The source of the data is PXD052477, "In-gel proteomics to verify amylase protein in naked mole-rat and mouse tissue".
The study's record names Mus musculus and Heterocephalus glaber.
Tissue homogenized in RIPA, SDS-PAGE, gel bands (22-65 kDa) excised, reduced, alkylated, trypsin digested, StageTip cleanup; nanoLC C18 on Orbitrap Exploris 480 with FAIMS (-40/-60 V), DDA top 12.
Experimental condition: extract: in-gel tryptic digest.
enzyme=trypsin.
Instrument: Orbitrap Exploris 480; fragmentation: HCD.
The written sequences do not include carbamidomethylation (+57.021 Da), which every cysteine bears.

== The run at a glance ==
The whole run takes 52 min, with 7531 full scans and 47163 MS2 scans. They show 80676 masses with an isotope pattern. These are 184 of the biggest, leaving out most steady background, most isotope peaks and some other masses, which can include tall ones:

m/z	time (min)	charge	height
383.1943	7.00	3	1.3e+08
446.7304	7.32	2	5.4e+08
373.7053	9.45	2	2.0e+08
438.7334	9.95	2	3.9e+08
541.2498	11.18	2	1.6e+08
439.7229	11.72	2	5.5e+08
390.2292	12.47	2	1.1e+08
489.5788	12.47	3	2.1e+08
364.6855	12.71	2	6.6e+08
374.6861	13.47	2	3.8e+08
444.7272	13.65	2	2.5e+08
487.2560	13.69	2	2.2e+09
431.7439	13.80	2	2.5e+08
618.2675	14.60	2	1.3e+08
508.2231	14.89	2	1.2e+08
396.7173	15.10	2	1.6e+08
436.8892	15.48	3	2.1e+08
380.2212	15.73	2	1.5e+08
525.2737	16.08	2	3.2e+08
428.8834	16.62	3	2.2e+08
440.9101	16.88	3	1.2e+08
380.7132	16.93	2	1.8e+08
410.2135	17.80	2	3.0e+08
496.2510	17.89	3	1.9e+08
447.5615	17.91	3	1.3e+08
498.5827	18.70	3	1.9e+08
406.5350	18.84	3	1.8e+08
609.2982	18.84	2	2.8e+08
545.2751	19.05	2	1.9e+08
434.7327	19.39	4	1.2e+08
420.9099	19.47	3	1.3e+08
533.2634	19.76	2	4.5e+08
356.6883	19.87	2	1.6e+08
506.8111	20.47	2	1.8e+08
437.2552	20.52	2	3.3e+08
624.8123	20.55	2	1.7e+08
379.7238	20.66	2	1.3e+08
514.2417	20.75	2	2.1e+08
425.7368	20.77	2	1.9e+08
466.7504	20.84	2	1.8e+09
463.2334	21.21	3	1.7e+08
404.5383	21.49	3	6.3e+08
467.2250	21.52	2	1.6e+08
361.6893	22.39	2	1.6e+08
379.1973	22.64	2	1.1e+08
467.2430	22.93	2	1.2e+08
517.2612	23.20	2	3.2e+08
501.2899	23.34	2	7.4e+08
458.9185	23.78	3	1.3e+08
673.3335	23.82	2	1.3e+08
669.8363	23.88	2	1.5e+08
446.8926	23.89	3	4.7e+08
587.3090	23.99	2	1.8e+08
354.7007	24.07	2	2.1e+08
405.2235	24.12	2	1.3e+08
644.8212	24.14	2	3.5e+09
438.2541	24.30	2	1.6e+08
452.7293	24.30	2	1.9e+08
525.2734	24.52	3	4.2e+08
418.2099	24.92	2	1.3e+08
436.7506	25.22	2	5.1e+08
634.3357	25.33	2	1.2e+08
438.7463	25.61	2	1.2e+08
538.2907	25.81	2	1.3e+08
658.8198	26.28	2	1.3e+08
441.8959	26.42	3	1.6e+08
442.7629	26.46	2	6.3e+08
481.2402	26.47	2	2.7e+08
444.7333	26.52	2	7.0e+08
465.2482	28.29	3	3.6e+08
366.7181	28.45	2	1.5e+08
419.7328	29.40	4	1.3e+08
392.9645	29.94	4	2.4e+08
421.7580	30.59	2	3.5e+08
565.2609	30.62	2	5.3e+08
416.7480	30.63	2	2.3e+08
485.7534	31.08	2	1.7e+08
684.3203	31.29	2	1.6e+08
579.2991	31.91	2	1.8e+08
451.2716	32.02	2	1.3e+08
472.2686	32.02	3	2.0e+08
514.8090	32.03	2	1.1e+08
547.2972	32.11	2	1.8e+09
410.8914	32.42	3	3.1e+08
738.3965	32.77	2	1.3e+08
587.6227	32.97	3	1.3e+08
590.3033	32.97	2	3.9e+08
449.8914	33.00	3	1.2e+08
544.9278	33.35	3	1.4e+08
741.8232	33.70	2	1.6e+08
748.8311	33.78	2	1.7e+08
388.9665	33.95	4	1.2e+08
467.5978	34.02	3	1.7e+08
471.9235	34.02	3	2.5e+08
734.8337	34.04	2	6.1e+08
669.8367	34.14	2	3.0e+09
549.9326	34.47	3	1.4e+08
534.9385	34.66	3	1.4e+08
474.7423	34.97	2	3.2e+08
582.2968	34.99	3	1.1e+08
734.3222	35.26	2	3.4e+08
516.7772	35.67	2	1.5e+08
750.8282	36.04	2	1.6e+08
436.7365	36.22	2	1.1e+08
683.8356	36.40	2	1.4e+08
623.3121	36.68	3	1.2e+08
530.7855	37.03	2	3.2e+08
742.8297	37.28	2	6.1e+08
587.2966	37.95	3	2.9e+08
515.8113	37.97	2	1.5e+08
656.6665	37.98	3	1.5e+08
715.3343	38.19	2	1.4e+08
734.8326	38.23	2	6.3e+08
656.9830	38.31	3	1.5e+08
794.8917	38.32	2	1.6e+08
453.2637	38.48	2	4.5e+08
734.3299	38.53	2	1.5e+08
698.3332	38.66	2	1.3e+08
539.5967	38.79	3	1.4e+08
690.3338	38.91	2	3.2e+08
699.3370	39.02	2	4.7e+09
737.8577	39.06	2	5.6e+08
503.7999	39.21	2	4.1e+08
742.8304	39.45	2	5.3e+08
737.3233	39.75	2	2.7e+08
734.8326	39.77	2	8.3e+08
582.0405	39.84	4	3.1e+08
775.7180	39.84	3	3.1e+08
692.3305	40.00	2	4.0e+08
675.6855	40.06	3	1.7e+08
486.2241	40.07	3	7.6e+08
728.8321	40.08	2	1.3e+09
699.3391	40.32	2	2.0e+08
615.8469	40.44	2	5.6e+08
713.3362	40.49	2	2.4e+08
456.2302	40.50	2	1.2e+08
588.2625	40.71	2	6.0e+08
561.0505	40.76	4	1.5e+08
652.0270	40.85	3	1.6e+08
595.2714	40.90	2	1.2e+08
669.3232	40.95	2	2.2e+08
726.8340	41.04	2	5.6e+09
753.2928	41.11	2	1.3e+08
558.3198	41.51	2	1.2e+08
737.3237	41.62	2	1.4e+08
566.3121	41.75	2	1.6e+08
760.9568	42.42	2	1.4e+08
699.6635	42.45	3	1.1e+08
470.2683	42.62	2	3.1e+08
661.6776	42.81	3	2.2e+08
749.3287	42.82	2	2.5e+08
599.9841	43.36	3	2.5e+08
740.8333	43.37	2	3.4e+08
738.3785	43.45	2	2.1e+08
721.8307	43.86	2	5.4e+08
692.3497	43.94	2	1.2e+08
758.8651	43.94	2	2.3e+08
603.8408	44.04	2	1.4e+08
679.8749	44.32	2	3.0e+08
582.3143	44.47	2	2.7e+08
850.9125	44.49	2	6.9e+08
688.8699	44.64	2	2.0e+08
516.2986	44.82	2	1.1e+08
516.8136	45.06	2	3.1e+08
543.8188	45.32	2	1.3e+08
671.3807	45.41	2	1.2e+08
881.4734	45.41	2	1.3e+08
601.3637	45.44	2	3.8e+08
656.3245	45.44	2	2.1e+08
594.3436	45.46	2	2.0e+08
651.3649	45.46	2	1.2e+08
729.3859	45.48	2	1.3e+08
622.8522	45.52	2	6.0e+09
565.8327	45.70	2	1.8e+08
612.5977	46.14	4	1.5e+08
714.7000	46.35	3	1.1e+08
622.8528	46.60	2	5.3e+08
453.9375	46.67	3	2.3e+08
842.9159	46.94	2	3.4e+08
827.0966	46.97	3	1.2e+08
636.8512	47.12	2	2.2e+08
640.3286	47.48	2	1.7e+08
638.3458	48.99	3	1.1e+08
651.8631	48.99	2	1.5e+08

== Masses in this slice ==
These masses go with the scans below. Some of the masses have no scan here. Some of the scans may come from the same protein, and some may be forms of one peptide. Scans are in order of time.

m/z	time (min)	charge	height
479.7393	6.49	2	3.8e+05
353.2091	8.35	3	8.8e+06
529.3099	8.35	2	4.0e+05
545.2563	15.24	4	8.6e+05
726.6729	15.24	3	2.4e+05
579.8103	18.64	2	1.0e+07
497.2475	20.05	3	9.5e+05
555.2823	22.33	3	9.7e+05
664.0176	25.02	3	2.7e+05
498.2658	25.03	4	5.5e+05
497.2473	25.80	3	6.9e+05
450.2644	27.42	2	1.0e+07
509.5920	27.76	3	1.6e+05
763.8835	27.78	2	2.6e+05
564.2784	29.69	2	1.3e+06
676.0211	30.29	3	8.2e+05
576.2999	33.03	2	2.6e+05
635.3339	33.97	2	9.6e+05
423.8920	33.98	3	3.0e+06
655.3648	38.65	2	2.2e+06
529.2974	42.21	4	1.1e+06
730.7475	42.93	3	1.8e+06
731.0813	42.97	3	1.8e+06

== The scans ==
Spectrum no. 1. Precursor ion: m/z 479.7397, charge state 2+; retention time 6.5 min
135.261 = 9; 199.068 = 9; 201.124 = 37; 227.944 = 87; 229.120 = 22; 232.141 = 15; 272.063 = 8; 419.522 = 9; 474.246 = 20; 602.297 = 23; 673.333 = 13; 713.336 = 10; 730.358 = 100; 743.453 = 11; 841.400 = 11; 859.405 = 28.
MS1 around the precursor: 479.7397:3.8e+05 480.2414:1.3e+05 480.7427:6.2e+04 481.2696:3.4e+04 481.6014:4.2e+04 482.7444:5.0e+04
Peptide candidates: {"VEGAQNQGR": 0.99}
Protein: Ribosome-binding protein 1 (GW7_00688, G5CBA1, Heterocephalus glaber)
Interpreted peaks: 232.141: y2 +GR, 474.246: y4 +NQ, 602.297: y5 +Q, 673.333: y6 +A, 730.358: y7 +G, 859.405: y8 +E, 229.120: b2 +VE, 713.336: y7-NH3, 841.400: y8-H2O, 201.124: a2

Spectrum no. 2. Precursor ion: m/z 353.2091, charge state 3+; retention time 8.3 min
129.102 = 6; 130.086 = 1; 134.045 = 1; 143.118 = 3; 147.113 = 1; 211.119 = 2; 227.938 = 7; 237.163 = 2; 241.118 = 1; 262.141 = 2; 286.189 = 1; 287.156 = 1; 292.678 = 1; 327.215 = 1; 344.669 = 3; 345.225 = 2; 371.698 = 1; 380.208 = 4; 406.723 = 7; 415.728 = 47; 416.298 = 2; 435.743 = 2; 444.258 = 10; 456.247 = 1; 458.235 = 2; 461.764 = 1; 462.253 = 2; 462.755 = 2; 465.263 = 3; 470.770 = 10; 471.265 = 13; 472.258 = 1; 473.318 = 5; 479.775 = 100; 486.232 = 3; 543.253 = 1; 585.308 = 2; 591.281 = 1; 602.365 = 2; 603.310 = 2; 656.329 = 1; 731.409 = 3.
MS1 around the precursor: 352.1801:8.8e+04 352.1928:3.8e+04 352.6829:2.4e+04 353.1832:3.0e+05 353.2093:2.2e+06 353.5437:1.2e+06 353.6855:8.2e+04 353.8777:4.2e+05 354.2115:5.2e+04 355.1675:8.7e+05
Peptide candidates: {"VAREEGLRK": 0.99}
Protein: Mitochondrial dicarboxylate carrier (GW7_04088, G5BJ73, Heterocephalus glaber)
Interpreted peaks: 147.113: y1 +K, 416.298: y3 +LR, 473.318: y4 +G, 237.163: y4++, 602.365: y5 +E, 731.409: y6 +E, 444.258: y7++ +R, 479.775: y8++ +A, 327.215: b3 +VAR, 456.247: b4 +E, 585.308: b5 +E, 129.102: y1-H2O, 130.086: y1-NH3, 286.189: y2-NH3, 292.678: y5-H2O++, 435.743: y7-NH3++, 470.770: y8-H2O++, 471.265: y8-NH3++, 143.118: a2, 486.232: internal-AREE

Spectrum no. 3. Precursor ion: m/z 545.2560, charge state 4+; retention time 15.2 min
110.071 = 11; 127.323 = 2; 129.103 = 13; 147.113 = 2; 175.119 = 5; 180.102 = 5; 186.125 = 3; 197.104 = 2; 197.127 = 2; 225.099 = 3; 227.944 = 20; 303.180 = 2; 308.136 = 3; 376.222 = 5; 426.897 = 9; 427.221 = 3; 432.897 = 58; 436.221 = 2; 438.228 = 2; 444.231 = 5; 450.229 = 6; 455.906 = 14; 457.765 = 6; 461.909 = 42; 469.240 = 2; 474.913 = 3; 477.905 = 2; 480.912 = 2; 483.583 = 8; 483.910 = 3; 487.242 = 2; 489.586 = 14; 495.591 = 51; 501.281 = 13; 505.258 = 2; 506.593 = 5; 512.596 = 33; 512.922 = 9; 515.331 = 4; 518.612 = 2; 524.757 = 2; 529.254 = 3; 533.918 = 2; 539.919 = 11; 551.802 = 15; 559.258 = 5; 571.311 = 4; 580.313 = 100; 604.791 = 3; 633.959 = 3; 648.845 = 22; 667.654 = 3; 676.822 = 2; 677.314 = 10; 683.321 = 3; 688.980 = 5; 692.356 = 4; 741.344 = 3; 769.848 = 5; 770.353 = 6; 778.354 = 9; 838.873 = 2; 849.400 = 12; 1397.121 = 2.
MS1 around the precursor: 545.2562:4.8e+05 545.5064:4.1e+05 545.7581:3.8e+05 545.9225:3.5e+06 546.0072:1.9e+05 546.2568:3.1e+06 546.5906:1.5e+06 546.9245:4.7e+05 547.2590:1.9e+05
Peptide candidates: {"LM[Oxidation]ELHGEGSSSGKATGDETGAK": 0.90}
Protein: Small ribosomal subunit protein eS1 (RPS3A, G5C1K3, Heterocephalus glaber)
Interpreted peaks: 147.113: y1 +K, 376.222: y4 +TGA, 505.258: y5 +E, 677.314: y7 +GD, 778.354: y8 +T, 849.400: y9 +A, 604.791: y13++, 676.822: y15++ +GS, 741.344: y16++ +E, 769.848: y17++ +G, 559.258: y18+++ +H, 688.980: y21+++ +M[Oxidation]EL, 129.103: y1-H2O, 180.102: y4-NH3++, 197.127: b2-CH4SO, 529.254: precursor-CH4SO++++, 110.071: imm. H, 770.353: y17++ M+1

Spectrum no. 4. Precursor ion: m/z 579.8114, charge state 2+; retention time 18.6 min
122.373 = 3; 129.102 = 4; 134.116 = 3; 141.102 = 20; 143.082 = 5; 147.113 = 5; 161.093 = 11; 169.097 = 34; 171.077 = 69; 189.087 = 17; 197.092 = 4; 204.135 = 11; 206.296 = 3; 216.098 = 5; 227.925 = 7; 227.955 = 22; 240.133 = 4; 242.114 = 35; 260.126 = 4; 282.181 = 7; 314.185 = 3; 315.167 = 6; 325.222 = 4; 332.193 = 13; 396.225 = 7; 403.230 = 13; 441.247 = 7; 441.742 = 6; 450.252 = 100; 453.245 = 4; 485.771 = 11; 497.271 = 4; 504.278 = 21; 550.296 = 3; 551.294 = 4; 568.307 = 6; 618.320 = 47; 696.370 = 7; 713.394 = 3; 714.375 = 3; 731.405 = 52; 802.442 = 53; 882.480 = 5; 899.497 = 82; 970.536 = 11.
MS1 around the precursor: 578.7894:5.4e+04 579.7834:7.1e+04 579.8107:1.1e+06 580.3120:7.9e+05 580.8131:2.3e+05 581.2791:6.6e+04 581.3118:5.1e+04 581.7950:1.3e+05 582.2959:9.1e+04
Peptide candidates: {"TSAPAINTAQGK": 0.99}
Protein: Ribosome-binding protein 1 (GW7_00688, G5CBA1, Heterocephalus glaber)
Interpreted peaks: 147.113: y1 +K, 204.135: y2 +G, 332.193: y3 +Q, 403.230: y4 +A, 504.278: y5 +T, 618.320: y6 +N, 731.405: y7 +I, 802.442: y8 +A, 899.497: y9 +P, 450.252: y9++, 970.536: y10 +A, 485.771: y10++, 189.087: b2 +TS, 260.126: b3 +A, 129.102: y1-H2O, 314.185: y3-H2O, 315.167: y3-NH3, 713.394: y7-H2O, 714.375: y7-NH3, 441.247: y9-H2O++, 441.742: y9-NH3++, 171.077: b2-H2O, 242.114: b3-H2O, 161.093: a2, 141.102: internal-AP-CO, 169.097: internal-AP, 216.098: internal-NT, 240.133: internal-APA, 282.181: internal-PAI, 396.225: internal-PAIN, 497.271: internal-PAINT, 568.307: internal-PAINTA

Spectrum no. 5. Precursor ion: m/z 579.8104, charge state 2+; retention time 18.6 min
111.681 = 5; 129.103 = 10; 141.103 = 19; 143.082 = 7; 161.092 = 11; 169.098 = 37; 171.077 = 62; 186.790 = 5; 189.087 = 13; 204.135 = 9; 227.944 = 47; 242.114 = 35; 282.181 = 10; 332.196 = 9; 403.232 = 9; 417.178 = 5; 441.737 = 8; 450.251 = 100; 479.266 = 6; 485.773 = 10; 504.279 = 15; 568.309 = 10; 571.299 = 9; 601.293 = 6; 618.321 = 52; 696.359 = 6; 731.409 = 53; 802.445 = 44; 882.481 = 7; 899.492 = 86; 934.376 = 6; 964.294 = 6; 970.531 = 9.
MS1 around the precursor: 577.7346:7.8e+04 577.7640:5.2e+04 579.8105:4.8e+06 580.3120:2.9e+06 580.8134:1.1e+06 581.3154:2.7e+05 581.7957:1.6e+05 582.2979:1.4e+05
The same precursor as scan 4 and at about the same time. Shared peaks include that scan's y5, y6, y7, y8, y9, y9++, y10 and y10++.
Peptide candidates: {"TSAPAINTAQGK": 0.99}
Protein: Ribosome-binding protein 1 (GW7_00688, G5CBA1, Heterocephalus glaber)
Interpreted peaks: 204.135: y2 +GK, 332.196: y3 +Q, 403.232: y4 +A, 504.279: y5 +T, 618.321: y6 +N, 731.409: y7 +I, 802.445: y8 +A, 899.492: y9 +P, 450.251: y9++, 970.531: y10 +A, 485.773: y10++, 189.087: b2 +TS, 129.103: y1-H2O, 601.293: y6-NH3, 882.481: y9-NH3, 441.737: y9-NH3++, 171.077: b2-H2O, 242.114: b3-H2O, 161.092: a2, 571.299: precursor-NH3++, 141.103: internal-AP-CO, 169.098: internal-AP, 282.181: internal-PAI, 568.309: internal-PAINTA

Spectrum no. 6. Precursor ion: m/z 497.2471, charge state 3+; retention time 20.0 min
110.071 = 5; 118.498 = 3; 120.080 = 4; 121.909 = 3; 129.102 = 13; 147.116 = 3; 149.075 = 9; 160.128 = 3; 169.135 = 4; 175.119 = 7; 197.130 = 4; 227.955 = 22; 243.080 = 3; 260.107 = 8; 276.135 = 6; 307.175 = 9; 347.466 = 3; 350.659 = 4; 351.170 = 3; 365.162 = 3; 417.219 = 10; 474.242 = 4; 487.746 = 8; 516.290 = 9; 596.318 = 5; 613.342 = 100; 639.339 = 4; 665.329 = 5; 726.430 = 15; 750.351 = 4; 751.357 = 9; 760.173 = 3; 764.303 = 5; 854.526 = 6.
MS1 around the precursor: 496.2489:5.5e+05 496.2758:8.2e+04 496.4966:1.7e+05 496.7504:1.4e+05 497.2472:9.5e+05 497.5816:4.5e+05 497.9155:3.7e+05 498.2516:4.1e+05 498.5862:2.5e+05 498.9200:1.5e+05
Peptide candidates: {"MQNDM[Oxidation]KLPVNQR": 0.98}
Protein: Mitochondrial dicarboxylate carrier (GW7_04088, G5BJ73, Heterocephalus glaber)
Interpreted peaks: 175.119: y1 +R, 417.219: y3 +NQ, 516.290: y4 +V, 613.342: y5 +P, 307.175: y5++, 726.430: y6 +L, 854.526: y7 +K, 260.107: b2 +MQ, 764.303: b6, 596.318: y5-NH3, 243.080: b2-NH3, 169.135: internal-PV-CO, 197.130: internal-PV

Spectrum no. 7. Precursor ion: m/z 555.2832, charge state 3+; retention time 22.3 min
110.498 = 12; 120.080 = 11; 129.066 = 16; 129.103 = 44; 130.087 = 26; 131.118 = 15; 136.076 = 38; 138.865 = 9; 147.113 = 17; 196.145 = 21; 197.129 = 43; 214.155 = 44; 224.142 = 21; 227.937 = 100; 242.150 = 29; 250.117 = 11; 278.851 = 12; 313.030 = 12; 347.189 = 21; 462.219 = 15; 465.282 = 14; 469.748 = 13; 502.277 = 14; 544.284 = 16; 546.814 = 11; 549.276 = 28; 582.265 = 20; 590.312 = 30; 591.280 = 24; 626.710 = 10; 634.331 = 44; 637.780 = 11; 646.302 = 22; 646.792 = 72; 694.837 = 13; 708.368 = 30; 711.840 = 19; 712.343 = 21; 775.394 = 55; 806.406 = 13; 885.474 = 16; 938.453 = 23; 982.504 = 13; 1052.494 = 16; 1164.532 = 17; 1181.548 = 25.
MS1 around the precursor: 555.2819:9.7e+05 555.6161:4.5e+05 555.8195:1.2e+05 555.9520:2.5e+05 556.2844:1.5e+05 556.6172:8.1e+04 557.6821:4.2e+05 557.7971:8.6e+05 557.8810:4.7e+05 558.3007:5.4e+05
Peptide candidates: {"QILQENYGQKDAEK": 0.99}
Protein: Farnesyl pyrophosphate synthase (Fdps, G5ARB7, Heterocephalus glaber)
Interpreted peaks: 147.113: y1 +K, 347.189: y3 +AE, 462.219: y4 +D, 590.312: y5 +K, 775.394: y7 +GQ, 938.453: y8 +Y, 1052.494: y9 +N, 1181.548: y10 +E, 591.280: y10++, 711.840: y12++ +LQ, 242.150: b2 +QI, 694.837: b12++, 129.103: y1-H2O, 130.087: y1-NH3, 1164.532: y10-NH3, 582.265: y10-H2O++, 646.302: y11-H2O++, 646.792: y11-NH3++, 224.142: b2-H2O, 465.282: b4-H2O, 708.368: b6-H2O, 214.155: a2, 549.276: precursor-H2O+++, 136.076: imm. Y, 712.343: y12++ M+1

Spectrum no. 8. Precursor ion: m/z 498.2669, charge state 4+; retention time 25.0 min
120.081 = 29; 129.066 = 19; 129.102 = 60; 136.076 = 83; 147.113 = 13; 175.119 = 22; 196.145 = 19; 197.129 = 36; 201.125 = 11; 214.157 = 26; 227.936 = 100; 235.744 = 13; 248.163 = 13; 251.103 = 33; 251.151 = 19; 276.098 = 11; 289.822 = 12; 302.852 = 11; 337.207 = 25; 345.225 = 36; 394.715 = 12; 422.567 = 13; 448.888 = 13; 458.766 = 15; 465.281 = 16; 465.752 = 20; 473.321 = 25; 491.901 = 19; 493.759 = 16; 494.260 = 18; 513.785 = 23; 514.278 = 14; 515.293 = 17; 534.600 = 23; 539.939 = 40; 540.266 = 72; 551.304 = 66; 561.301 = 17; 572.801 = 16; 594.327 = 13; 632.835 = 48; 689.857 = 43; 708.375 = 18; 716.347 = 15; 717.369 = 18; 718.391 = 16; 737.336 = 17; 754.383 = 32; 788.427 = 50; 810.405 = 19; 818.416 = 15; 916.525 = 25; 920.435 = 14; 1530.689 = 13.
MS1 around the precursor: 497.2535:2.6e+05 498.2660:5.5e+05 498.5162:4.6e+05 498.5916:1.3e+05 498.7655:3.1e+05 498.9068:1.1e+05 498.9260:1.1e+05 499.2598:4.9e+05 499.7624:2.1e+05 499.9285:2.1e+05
Compared with scan 7, the neutral mass is about 326.21 Da heavier. Moved by the same mass, divided by the ion's charge: that scan's y1 to 473.321 (y4 here), y4 to 788.427 (y7 here), y5 to 916.525 (y8 here), y10++ to 754.383 (y13++ here).
Peptide candidates: {"QILQENYGQKDAEKVAR": 0.99}
Protein: Farnesyl pyrophosphate synthase (Fdps, G5ARB7, Heterocephalus glaber)
Interpreted peaks: 175.119: y1 +R, 345.225: y3 +VA, 473.321: y4 +K, 337.207: y6++ +AE, 788.427: y7 +D, 394.715: y7++, 916.525: y8 +K, 458.766: y8++, 551.304: y10++ +GQ, 632.835: y11++ +Y, 689.857: y12++ +N, 754.383: y13++ +E, 818.416: y14++ +Q, 513.785: y9-H2O++, 514.278: y9-NH3++, 465.281: b4-H2O, 594.327: b5-H2O, 708.375: b6-H2O, 214.157: a2, 493.759: precursor-H2O++++, 136.076: imm. Y

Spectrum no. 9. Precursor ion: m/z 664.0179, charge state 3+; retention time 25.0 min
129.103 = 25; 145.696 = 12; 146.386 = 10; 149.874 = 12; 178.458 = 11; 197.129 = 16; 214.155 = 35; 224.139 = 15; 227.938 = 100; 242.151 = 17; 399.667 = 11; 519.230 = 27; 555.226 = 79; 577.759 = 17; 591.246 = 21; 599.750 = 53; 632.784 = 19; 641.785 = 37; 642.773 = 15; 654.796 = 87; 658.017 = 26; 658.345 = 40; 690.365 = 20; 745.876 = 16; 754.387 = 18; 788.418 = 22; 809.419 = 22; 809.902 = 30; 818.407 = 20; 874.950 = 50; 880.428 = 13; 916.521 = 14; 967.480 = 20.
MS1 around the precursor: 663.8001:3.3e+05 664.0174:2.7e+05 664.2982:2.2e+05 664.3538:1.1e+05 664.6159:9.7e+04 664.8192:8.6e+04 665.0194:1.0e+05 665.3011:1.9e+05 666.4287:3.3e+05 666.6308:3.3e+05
Same neutral mass as scan 8, in a different charge state and at about the same time. Recurring here: scan 8's y7, y8, y13++ and y14++.
Peptide candidates: {"QILQENYGQKDAEKVAR": 0.90}
Protein: Farnesyl pyrophosphate synthase (Fdps, G5ARB7, Heterocephalus glaber)
Interpreted peaks: 788.418: y7, 916.521: y8 +K, 754.387: y13++, 818.407: y14++ +Q, 874.950: y15++ +L, 242.151: b2 +QI, 745.876: y13-NH3++, 809.902: y14-NH3++, 224.139: b2-H2O, 214.155: a2, 658.017: precursor-H2O+++, 658.345: precursor-NH3+++

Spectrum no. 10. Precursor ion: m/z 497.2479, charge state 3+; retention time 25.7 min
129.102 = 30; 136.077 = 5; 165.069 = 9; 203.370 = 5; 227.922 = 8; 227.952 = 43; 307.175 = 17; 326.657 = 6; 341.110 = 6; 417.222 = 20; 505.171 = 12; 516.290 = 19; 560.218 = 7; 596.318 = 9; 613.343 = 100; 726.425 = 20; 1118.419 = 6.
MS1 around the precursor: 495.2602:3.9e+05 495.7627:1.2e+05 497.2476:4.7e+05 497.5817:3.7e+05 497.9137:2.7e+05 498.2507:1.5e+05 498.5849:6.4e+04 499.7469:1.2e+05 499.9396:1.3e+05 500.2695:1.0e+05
The same precursor as scan 6, but 6 min later. A modification may sit on another residue here, which would move the fragments between the two sites. Recurring here: that scan's y3, y4, y5, y5++ and y6.
Peptide candidates: {"M[Oxidation]QNDMKLPVNQR": 0.85, "MQNDM[Oxidation]KLPVNQR": 0.05}
Protein: Mitochondrial dicarboxylate carrier (GW7_04088, G5BJ73, Heterocephalus glaber)
Interpreted peaks (first sequence): 417.222: y3 +NQR, 516.290: y4 +V, 613.343: y5 +P, 307.175: y5++, 726.425: y6 +L, 505.171: b4, 596.318: y5-NH3

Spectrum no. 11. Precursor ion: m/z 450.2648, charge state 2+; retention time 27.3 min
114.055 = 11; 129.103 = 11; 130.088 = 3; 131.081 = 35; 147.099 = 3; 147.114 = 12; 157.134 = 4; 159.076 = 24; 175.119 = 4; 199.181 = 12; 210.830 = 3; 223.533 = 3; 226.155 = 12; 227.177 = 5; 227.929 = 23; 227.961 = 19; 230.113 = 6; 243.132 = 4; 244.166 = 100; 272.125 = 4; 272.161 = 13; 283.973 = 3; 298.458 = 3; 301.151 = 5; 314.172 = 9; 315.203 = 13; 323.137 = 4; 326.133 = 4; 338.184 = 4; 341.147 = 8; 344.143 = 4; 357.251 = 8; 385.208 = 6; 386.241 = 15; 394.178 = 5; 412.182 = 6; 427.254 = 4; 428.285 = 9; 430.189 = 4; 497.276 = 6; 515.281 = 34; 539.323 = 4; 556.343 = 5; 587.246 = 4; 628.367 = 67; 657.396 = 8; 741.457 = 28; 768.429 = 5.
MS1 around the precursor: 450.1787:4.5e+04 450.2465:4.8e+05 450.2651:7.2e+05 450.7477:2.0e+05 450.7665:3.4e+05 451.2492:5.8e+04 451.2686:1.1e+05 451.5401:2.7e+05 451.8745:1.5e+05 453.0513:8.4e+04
Peptide candidates: {"SAILEAAPK": 0.99}
Protein: Ribosome-binding protein 1 (GW7_00688, G5CBA1, Heterocephalus glaber)
Interpreted peaks: 147.114: y1 +K, 244.166: y2 +P, 315.203: y3 +A, 386.241: y4 +A, 515.281: y5 +E, 628.367: y6 +L, 741.457: y7 +I, 159.076: b2 +SA, 272.161: b3 +I, 129.103: y1-H2O, 130.088: y1-NH3, 226.155: y2-H2O, 497.276: y5-H2O, 131.081: a2, 199.181: internal-IL-CO, 227.177: internal-IL, 243.132: internal-LE, 272.125: internal-EAA, 314.172: internal-LEA, 385.208: internal-LEAA, 427.254: internal-AILE

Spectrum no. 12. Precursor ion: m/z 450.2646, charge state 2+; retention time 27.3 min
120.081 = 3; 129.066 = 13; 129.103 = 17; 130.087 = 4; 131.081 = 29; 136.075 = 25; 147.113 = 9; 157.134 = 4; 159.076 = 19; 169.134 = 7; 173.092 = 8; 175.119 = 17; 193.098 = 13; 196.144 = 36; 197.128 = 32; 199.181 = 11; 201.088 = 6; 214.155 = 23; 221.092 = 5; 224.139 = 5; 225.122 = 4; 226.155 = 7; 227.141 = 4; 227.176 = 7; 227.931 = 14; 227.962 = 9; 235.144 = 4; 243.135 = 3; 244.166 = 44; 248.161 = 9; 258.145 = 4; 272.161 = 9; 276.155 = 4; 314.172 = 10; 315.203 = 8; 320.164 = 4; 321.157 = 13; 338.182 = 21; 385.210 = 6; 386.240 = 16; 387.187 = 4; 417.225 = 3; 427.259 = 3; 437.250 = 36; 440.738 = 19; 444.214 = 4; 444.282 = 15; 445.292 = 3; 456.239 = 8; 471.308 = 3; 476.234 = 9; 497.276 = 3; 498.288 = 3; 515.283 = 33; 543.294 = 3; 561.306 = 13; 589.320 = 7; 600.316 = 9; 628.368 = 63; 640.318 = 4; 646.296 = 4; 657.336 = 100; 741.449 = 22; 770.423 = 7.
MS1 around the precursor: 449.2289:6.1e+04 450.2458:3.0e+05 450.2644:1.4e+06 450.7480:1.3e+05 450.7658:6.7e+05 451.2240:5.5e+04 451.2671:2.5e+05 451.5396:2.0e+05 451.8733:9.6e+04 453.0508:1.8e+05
The same precursor as scan 11 and at about the same time. The peaks in common include scan 11's b3, y1, y2, y3, y4, y5, y6 and y7.
Peptide candidates: {"SAILEAAPK": 0.99}
Protein: Ribosome-binding protein 1 (GW7_00688, G5CBA1, Heterocephalus glaber)
Interpreted peaks: 147.113: y1 +K, 244.166: y2 +P, 315.203: y3 +A, 386.240: y4 +A, 515.283: y5 +E, 258.145: y5++, 628.368: y6 +L, 741.449: y7 +I, 159.076: b2 +SA, 272.161: b3 +I, 129.103: y1-H2O, 130.087: y1-NH3, 226.155: y2-H2O, 227.141: y2-NH3, 497.276: y5-H2O, 131.081: a2, 314.172: internal-LEA, 385.210: internal-LEAA, 427.259: internal-AILE
Probable co-eluting peptide: QIGYVYR (2+), giving 175.119: y1, 338.182: y2, 437.250: y3, 561.306: b5, 600.316: y4, 657.336: y5, 770.423: y6

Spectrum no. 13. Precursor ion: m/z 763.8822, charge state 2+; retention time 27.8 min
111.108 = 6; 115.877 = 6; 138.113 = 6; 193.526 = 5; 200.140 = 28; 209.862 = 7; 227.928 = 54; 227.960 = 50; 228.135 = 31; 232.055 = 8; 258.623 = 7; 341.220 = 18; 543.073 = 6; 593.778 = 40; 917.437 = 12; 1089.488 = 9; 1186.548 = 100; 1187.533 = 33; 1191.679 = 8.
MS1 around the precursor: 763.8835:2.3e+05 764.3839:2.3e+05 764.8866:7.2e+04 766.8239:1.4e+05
Peptide candidates: {"NLIPGDSQQEAQAR": 0.90}
Protein: Immunity-related GTPase family Q protein (GW7_18183, G5CBP9, Heterocephalus glaber)
Interpreted peaks: 1089.488: y10, 1186.548: y11 +P, 593.778: y11++, 228.135: b2 +NL, 341.220: b3 +I, 200.140: a2

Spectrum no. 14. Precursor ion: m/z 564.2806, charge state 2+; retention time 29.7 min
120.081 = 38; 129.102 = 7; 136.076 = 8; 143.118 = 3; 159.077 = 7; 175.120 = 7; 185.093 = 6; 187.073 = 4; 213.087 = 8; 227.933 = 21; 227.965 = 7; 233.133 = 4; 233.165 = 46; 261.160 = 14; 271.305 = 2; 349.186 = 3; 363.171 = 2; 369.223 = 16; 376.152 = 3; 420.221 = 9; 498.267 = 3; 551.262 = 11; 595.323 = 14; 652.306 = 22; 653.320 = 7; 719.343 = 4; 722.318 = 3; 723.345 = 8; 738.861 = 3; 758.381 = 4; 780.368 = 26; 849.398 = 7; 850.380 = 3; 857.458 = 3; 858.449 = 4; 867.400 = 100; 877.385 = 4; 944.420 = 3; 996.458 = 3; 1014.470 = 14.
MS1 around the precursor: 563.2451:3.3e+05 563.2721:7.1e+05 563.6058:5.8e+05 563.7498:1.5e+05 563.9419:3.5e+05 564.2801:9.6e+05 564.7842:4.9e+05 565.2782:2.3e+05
Peptide candidates: {"LFSGATMASSR": 0.99}
Protein: Mitochondrial dicarboxylate carrier (GW7_04088, G5BJ73, Heterocephalus glaber)
Interpreted peaks: 175.120: y1 +R, 349.186: y3 +SS, 420.221: y4 +A, 551.262: y5 +M, 652.306: y6 +T, 723.345: y7 +A, 780.368: y8 +G, 867.400: y9 +S, 1014.470: y10 +F, 261.160: b2 +LF, 849.398: y9-H2O, 850.380: y9-NH3, 996.458: y10-H2O, 233.165: a2, 159.077: internal-AS, 120.081: imm. F
Probable co-eluting peptide: PDPYDKDVYPEPPR (3+), giving 213.087: b2, 369.223: y3, 498.267: y4, 595.323: y5, 758.381: y6, 857.458: y7

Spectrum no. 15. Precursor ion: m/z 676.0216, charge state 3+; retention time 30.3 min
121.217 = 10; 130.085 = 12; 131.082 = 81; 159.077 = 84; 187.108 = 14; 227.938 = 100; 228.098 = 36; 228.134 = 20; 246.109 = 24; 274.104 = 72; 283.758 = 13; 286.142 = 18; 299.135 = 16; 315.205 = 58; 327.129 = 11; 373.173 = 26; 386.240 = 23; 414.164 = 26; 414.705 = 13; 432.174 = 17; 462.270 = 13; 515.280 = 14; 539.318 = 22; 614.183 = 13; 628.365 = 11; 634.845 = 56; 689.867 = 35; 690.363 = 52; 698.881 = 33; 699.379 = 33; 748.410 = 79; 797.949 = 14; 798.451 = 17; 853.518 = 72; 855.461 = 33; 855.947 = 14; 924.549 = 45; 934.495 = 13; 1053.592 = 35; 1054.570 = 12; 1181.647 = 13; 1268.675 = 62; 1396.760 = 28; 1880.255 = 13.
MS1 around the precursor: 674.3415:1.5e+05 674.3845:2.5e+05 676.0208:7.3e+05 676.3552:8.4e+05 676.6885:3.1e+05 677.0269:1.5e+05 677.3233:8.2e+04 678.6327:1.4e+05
Peptide candidates: {"SASADVVQSQEAPKLEAPAK": 0.99}
Protein: Ribosome-binding protein 1 (GW7_00688, G5CBA1, Heterocephalus glaber)
Interpreted peaks: 315.205: y3 +PAK, 386.240: y4 +A, 515.280: y5 +E, 628.365: y6 +L, 853.518: y8 +PK, 924.549: y9 +A, 1053.592: y10 +E, 1181.647: y11 +Q, 1268.675: y12 +S, 634.845: y12++, 1396.760: y13 +Q, 698.881: y13++, 748.410: y14++ +V, 797.949: y15++ +V, 855.461: y16++ +D, 934.495: y18++ +SA, 159.077: b2 +SA, 246.109: b3 +S, 432.174: b5 +AD, 130.085: y1-NH3, 689.867: y13-H2O++, 690.363: y13-NH3++, 228.098: b3-H2O, 299.135: b4-H2O, 414.164: b5-H2O, 131.082: a2, 228.134: internal-VQ, 274.104: internal-SAD, 286.142: internal-ADV, 373.173: internal-SADV, 539.318: internal-PKLEA, 699.379: y13++ M+1, 798.451: y15++ M+1

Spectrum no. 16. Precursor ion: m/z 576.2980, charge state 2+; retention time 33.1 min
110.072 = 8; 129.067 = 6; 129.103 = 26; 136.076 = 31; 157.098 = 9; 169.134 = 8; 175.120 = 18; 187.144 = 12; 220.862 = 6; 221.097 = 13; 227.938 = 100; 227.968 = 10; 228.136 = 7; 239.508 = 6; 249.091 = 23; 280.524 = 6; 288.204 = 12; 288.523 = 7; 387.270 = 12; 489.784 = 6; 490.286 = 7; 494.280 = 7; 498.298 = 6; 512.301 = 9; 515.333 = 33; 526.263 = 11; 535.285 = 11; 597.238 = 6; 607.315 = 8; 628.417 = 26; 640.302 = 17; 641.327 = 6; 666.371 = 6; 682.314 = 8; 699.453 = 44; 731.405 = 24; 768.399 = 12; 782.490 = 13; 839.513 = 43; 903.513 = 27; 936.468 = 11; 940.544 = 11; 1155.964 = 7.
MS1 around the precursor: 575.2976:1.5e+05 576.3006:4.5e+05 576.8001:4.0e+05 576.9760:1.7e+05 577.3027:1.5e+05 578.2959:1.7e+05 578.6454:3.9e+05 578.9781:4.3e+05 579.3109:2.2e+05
Peptide candidates: {"M[Oxidation]TGM[Oxidation]ALQVLR": 0.99}
Protein: Mitochondrial dicarboxylate carrier (GW7_04088, G5BJ73, Heterocephalus glaber)
Interpreted peaks: 175.120: y1 +R, 288.204: y2 +L, 387.270: y3 +V, 515.333: y4 +Q, 628.417: y5 +L, 699.453: y6 +A, 903.513: y8 +GM[Oxidation], 249.091: b2 +M[Oxidation]T, 782.490: y7-CH4SO, 839.513: y8-CH4SO, 221.097: a2

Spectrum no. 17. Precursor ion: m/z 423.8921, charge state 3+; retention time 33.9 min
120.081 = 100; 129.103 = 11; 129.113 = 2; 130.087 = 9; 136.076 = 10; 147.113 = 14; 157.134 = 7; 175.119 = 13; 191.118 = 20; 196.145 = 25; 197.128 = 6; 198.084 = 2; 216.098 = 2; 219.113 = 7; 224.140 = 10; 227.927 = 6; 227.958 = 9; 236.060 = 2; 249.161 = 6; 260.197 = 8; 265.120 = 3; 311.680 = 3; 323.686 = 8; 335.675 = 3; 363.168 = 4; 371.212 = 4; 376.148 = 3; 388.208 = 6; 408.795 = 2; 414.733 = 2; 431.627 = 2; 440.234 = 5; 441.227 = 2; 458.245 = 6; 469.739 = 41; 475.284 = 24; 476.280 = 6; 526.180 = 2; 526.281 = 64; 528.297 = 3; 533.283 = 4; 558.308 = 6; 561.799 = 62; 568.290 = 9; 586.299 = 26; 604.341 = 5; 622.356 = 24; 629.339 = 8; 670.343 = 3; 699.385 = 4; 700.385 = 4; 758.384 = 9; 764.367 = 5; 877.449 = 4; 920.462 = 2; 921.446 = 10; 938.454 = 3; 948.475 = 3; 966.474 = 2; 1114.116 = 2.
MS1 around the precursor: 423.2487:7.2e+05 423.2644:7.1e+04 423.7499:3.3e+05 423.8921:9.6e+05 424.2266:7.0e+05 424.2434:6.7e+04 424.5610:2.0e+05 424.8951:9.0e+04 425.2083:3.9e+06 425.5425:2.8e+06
Peptide candidates: {"FAIYETVRDR": 0.99}
Protein: Mitochondrial dicarboxylate carrier (GW7_04088, G5BJ73, Heterocephalus glaber)
Interpreted peaks: 175.119: y1 +R, 323.686: y5++, 388.208: y6++ +E, 469.739: y7++ +Y, 526.281: y8++ +I, 561.799: y9++ +A, 219.113: b2 +FA, 629.339: y5-NH3, 758.384: y6-NH3, 920.462: y7-H2O, 921.446: y7-NH3, 191.118: a2, 120.081: imm. F, 129.113: imm. R, 136.076: imm. Y

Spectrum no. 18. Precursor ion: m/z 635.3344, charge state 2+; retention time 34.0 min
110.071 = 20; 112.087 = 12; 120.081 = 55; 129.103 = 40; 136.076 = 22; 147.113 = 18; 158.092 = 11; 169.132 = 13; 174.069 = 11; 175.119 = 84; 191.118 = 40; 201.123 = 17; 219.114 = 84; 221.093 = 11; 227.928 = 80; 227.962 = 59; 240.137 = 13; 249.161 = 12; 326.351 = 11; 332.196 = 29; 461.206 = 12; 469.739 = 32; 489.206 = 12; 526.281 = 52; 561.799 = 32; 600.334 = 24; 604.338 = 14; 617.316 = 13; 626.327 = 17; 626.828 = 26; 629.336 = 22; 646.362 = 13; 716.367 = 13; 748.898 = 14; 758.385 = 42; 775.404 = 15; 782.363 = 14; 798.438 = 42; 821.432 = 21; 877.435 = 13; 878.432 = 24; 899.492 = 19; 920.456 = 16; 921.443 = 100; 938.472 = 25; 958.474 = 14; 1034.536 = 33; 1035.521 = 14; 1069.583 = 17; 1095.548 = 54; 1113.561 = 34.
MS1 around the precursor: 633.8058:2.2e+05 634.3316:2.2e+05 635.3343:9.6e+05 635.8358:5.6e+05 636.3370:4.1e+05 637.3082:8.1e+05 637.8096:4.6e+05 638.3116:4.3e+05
Same neutral mass as scan 17, in a different charge state and at about the same time. Shared peaks include scan 17's b2, y1, y7++, y8++ and y9++.
Peptide candidates: {"FAIYETVRDR": 0.99}
Protein: Mitochondrial dicarboxylate carrier (GW7_04088, G5BJ73, Heterocephalus glaber)
Interpreted peaks: 175.119: y1 +R, 646.362: y5, 775.404: y6 +E, 938.472: y7 +Y, 469.739: y7++, 526.281: y8++ +I, 561.799: y9++ +A, 219.114: b2 +FA, 332.196: b3 +I, 1095.548: b9, 158.092: y1-NH3, 629.336: y5-NH3, 758.385: y6-NH3, 920.456: y7-H2O, 921.443: y7-NH3, 1034.536: y8-NH3, 191.118: a2, 626.327: precursor-H2O++, 626.828: precursor-NH3++, 201.123: internal-TV, 112.087: imm. R-NH3, 120.081: imm. F, 136.076: imm. Y

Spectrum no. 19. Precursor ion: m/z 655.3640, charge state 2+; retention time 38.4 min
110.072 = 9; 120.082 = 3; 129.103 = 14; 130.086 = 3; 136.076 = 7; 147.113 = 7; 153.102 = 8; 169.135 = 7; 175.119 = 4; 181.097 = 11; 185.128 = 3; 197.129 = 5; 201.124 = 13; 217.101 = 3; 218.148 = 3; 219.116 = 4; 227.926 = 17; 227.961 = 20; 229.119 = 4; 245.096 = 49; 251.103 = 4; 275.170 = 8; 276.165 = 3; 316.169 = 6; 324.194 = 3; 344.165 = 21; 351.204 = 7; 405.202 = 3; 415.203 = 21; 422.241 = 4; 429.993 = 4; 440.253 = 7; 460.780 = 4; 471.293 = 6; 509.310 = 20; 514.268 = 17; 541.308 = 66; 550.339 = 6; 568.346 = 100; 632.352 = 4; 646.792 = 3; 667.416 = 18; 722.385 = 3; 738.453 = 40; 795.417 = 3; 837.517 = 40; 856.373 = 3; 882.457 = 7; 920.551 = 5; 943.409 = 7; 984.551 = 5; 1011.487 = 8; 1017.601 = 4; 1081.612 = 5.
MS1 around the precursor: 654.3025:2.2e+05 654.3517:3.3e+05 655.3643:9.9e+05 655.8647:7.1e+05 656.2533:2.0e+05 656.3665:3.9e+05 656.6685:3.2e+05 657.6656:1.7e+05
Peptide candidates: {"EVPM[Oxidation]VAVPPVGAK": 0.99}
Protein: Ribosome-binding protein 1 (GW7_00688, G5CBA1, Heterocephalus glaber)
Interpreted peaks: 147.113: y1 +K, 218.148: y2 +A, 275.170: y3 +G, 471.293: y5 +PV, 568.346: y6 +P, 667.416: y7 +V, 738.453: y8 +A, 837.517: y9 +V, 984.551: y10 +M[Oxidation], 1081.612: y11 +P, 541.308: y11++, 229.119: b2 +EV, 129.103: y1-H2O, 130.086: y1-NH3, 276.165: y6-NH3++, 920.551: y10-CH4SO, 509.310: y11-CH4SO++, 201.124: a2, 169.135: internal-VP-CO, 197.129: internal-VP, 217.101: internal-PM[Oxidation]-CO, 245.096: internal-PM[Oxidation], 344.165: internal-VPM[Oxidation], 351.204: internal-PPVG, 415.203: internal-PM[Oxidation]VA, 422.241: internal-PPVGA, 514.268: internal-PM[Oxidation]VAV

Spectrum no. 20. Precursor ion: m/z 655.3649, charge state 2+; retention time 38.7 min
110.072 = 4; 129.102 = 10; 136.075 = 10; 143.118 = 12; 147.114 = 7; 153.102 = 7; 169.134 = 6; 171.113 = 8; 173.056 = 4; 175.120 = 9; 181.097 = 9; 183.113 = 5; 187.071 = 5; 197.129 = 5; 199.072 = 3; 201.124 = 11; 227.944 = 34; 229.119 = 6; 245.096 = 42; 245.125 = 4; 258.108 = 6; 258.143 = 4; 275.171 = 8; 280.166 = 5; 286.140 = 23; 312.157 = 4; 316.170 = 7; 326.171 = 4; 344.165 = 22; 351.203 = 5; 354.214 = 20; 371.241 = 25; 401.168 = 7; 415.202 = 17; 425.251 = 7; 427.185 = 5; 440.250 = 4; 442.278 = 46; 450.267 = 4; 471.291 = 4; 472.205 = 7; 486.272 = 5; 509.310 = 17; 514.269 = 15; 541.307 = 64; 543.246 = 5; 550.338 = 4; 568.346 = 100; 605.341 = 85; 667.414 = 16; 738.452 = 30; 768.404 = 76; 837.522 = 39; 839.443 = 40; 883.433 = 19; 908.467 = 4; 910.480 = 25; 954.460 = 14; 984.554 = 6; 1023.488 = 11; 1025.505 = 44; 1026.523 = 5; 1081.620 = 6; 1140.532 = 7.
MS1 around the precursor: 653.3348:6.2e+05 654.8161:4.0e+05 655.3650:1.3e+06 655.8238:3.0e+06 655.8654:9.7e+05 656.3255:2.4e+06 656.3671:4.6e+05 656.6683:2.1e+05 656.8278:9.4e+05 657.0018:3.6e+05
Same precursor as scan 19 and at about the same time. Recurring here: that scan's y5, y6, y7, y8, y9, y10, y11 and y11++.
Peptide candidates: {"EVPM[Oxidation]VAVPPVGAK": 0.98}
Protein: Ribosome-binding protein 1 (GW7_00688, G5CBA1, Heterocephalus glaber)
Interpreted peaks: 147.114: y1 +K, 275.171: y3 +GA, 471.291: y5 +PV, 568.346: y6 +P, 667.414: y7 +V, 738.452: y8 +A, 837.522: y9 +V, 984.554: y10 +M[Oxidation], 1081.620: y11 +P, 541.307: y11++, 229.119: b2 +EV, 326.171: b3 +P, 839.443: b8, 129.102: y1-H2O, 258.143: y3-NH3, 509.310: y11-CH4SO++, 201.124: a2, 344.165: internal-VPM[Oxidation], 351.203: internal-PPVG, 415.202: internal-PM[Oxidation]VA, 514.269: internal-PM[Oxidation]VAV

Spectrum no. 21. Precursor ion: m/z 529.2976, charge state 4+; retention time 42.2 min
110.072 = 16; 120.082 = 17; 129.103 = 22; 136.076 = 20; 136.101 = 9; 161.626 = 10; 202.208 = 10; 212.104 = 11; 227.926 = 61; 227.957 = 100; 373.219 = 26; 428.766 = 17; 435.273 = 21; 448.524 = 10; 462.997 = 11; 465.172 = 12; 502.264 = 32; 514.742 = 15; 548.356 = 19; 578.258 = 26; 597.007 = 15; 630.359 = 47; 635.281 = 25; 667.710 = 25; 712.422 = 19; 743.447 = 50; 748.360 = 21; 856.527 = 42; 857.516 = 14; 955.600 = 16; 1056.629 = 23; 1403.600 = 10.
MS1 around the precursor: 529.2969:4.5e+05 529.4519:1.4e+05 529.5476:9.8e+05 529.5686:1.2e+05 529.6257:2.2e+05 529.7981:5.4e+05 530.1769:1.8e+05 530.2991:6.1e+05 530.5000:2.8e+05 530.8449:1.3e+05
Peptide candidates: {"IPDHDLGPNVTVLLKEPTR": 0.99}
Protein: Ribosome-binding protein 1 (GW7_00688, G5CBA1, Heterocephalus glaber)
Interpreted peaks: 373.219: y3 +PTR, 502.264: y4 +E, 630.359: y5 +K, 743.447: y6 +L, 856.527: y7 +L, 428.766: y7++, 955.600: y8 +V, 1056.629: y9 +T, 712.422: y13++, 597.007: y16+++ +HDL, 667.710: y18+++ +PD, 578.258: b5, 748.360: b7 +LG, 212.104: internal-PN, 465.172: internal-PDHD, 635.281: internal-PDHDLG, 110.072: imm. H

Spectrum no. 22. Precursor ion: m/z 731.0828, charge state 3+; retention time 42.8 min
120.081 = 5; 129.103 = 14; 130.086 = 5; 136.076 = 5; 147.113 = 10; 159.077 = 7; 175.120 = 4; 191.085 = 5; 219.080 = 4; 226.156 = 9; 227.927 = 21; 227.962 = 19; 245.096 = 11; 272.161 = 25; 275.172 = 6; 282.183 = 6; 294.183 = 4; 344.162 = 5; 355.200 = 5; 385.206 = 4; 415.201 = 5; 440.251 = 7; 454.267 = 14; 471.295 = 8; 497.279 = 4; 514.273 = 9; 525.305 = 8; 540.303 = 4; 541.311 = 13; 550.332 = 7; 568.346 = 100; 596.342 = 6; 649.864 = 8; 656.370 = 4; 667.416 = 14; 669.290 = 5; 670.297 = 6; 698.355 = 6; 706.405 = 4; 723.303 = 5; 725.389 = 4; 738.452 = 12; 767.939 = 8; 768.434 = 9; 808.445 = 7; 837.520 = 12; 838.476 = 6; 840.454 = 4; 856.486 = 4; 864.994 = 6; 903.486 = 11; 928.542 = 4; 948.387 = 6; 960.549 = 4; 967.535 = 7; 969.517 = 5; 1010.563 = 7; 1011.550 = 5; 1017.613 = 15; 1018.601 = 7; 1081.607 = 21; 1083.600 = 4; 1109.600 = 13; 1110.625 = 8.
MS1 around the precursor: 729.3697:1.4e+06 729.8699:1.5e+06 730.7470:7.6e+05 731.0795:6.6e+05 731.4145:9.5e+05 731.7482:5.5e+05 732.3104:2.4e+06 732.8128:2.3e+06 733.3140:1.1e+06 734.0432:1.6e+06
Peptide candidates: {"SAILEAAPKEVPM[Oxidation]VAVPPVGAK with an M+1 precursor": 0.95}
Protein: Ribosome-binding protein 1 (GW7_00688, G5CBA1, Heterocephalus glaber)
Interpreted peaks: 147.113: y1 +K, 275.172: y3 +GA, 471.295: y5 +PV, 568.346: y6 +P, 667.416: y7 +V, 738.452: y8 +A, 837.520: y9 +V, 1081.607: y11 +PM[Oxidation], 541.311: y11++, 767.939: y15++, 159.077: b2 +SA, 272.161: b3 +I, 656.370: b7, 1010.563: b10 +PKE, 129.103: y1-H2O, 130.086: y1-NH3, 454.267: y5-NH3, 967.535: y10-NH3, 1017.613: y11-CH4SO, 226.156: internal-PK, 245.096: internal-PM[Oxidation], 294.183: internal-VPP, 344.162: internal-VPM[Oxidation], 355.200: internal-PKE, 385.206: internal-LEAA, 415.201: internal-PM[Oxidation]VA, 514.273: internal-PM[Oxidation]VAV, 698.355: internal-PKEVPM[Oxidation], 768.434: y15++ M+1

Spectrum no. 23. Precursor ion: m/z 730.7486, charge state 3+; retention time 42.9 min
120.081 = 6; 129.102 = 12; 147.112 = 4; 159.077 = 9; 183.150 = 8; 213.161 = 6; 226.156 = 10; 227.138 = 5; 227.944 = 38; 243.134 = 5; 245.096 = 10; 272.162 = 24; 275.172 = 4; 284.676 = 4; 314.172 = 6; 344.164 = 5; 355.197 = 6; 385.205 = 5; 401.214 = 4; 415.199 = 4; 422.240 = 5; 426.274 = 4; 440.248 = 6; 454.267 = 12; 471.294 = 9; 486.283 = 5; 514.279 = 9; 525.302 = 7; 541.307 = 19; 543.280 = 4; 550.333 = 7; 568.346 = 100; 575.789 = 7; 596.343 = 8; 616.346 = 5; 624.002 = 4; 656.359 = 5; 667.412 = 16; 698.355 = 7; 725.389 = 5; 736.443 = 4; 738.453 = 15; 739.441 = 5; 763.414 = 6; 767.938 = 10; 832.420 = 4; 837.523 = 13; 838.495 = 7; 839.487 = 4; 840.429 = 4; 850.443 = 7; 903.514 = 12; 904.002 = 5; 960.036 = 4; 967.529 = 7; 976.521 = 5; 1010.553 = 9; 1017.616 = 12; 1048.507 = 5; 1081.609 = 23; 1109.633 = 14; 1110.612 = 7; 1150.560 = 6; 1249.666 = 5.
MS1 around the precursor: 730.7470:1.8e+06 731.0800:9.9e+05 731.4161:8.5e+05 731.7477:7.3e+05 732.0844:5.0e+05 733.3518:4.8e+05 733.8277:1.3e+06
Relative to scan 20, this peptide measures about 880.51 Da heavier. Shared peaks include that scan's y3, y5, y6, y7, y8, y9, y11 and y11++. Moved by the same mass: that scan's b2 to 1109.633 (b11 here).
Peptide candidates: {"SAILEAAPKEVPM[Oxidation]VAVPPVGAK": 0.99}
Protein: Ribosome-binding protein 1 (GW7_00688, G5CBA1, Heterocephalus glaber)
Interpreted peaks: 147.112: y1 +K, 275.172: y3 +GA, 471.294: y5 +PV, 568.346: y6 +P, 284.676: y6++, 667.412: y7 +V, 738.453: y8 +A, 837.523: y9 +V, 1081.609: y11 +PM[Oxidation], 541.307: y11++, 767.938: y15++, 960.036: y19++, 159.077: b2 +SA, 272.162: b3 +I, 656.359: b7, 1010.553: b10 +PKE, 1109.633: b11 +V, 129.102: y1-H2O, 454.267: y5-NH3, 967.529: y10-NH3, 1017.616: y11-CH4SO, 226.156: internal-PK, 243.134: internal-LE, 245.096: internal-PM[Oxidation], 314.172: internal-LEA, 344.164: internal-VPM[Oxidation], 355.197: internal-PKE, 415.199: internal-PM[Oxidation]VA, 422.240: internal-PPVGA, 698.355: internal-PKEVPM[Oxidation]

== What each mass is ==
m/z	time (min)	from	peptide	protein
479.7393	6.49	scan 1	VEGAQNQGR	Ribosome-binding protein 1 (G5CBA1)
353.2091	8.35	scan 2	VAREEGLRK	Mitochondrial dicarboxylate carrier (G5BJ73)
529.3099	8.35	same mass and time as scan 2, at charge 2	VAREEGLRK	Mitochondrial dicarboxylate carrier (G5BJ73)
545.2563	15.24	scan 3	LM[Oxidation]ELHGEGSSSGKATGDETGAK	RPS3A
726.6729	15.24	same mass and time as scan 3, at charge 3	LM[Oxidation]ELHGEGSSSGKATGDETGAK	RPS3A
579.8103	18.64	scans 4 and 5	TSAPAINTAQGK	Ribosome-binding protein 1 (G5CBA1)
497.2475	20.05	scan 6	MQNDM[Oxidation]KLPVNQR	Mitochondrial dicarboxylate carrier (G5BJ73)
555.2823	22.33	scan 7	QILQENYGQKDAEK	Fdps
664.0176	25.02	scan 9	QILQENYGQKDAEKVAR	Fdps
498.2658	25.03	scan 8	QILQENYGQKDAEKVAR	Fdps
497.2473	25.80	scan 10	M[Oxidation]QNDMKLPVNQR (site uncertain)	Mitochondrial dicarboxylate carrier (G5BJ73)
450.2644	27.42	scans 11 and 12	SAILEAAPK	Ribosome-binding protein 1 (G5CBA1)
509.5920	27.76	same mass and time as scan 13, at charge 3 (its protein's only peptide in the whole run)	NLIPGDSQQEAQAR	Immunity-related GTPase family Q protein (G5CBP9) (rests on one peptide)
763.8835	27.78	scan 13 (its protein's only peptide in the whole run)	NLIPGDSQQEAQAR	Immunity-related GTPase family Q protein (G5CBP9) (rests on one peptide)
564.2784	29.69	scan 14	LFSGATMASSR	Mitochondrial dicarboxylate carrier (G5BJ73)
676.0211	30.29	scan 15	SASADVVQSQEAPKLEAPAK	Ribosome-binding protein 1 (G5CBA1)
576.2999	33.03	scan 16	M[Oxidation]TGM[Oxidation]ALQVLR	Mitochondrial dicarboxylate carrier (G5BJ73)
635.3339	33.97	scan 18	FAIYETVRDR	Mitochondrial dicarboxylate carrier (G5BJ73)
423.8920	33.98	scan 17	FAIYETVRDR	Mitochondrial dicarboxylate carrier (G5BJ73)
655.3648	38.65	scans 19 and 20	EVPM[Oxidation]VAVPPVGAK	Ribosome-binding protein 1 (G5CBA1)
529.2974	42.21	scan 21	IPDHDLGPNVTVLLKEPTR	Ribosome-binding protein 1 (G5CBA1)
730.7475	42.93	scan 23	SAILEAAPKEVPM[Oxidation]VAVPPVGAK	Ribosome-binding protein 1 (G5CBA1)
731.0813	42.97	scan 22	SAILEAAPKEVPM[Oxidation]VAVPPVGAK with an M+1 precursor	Ribosome-binding protein 1 (G5CBA1)

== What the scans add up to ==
- Scans 1, 4, 5, 11, 12, 15, 19, 20, 21, 22 and 23: 7 peptides of Ribosome-binding protein 1 (GW7_00688, G5CBA1, Heterocephalus glaber). These scans cover residues 83-101, 167-200, 202-210 and 611-630 of its 1404 residues.
- Scans 2, 6, 10, 14, 16, 17 and 18: 5 peptides of Mitochondrial dicarboxylate carrier (GW7_04088, G5BJ73, Heterocephalus glaber). These scans cover residues 44-53, 79-88, 127-138 and 151-170 of its 296 residues.
- Scans 7, 8 and 9: 2 peptides of Farnesyl pyrophosphate synthase (Fdps, G5ARB7, Heterocephalus glaber). These scans cover residues 345-361 of its 414 residues.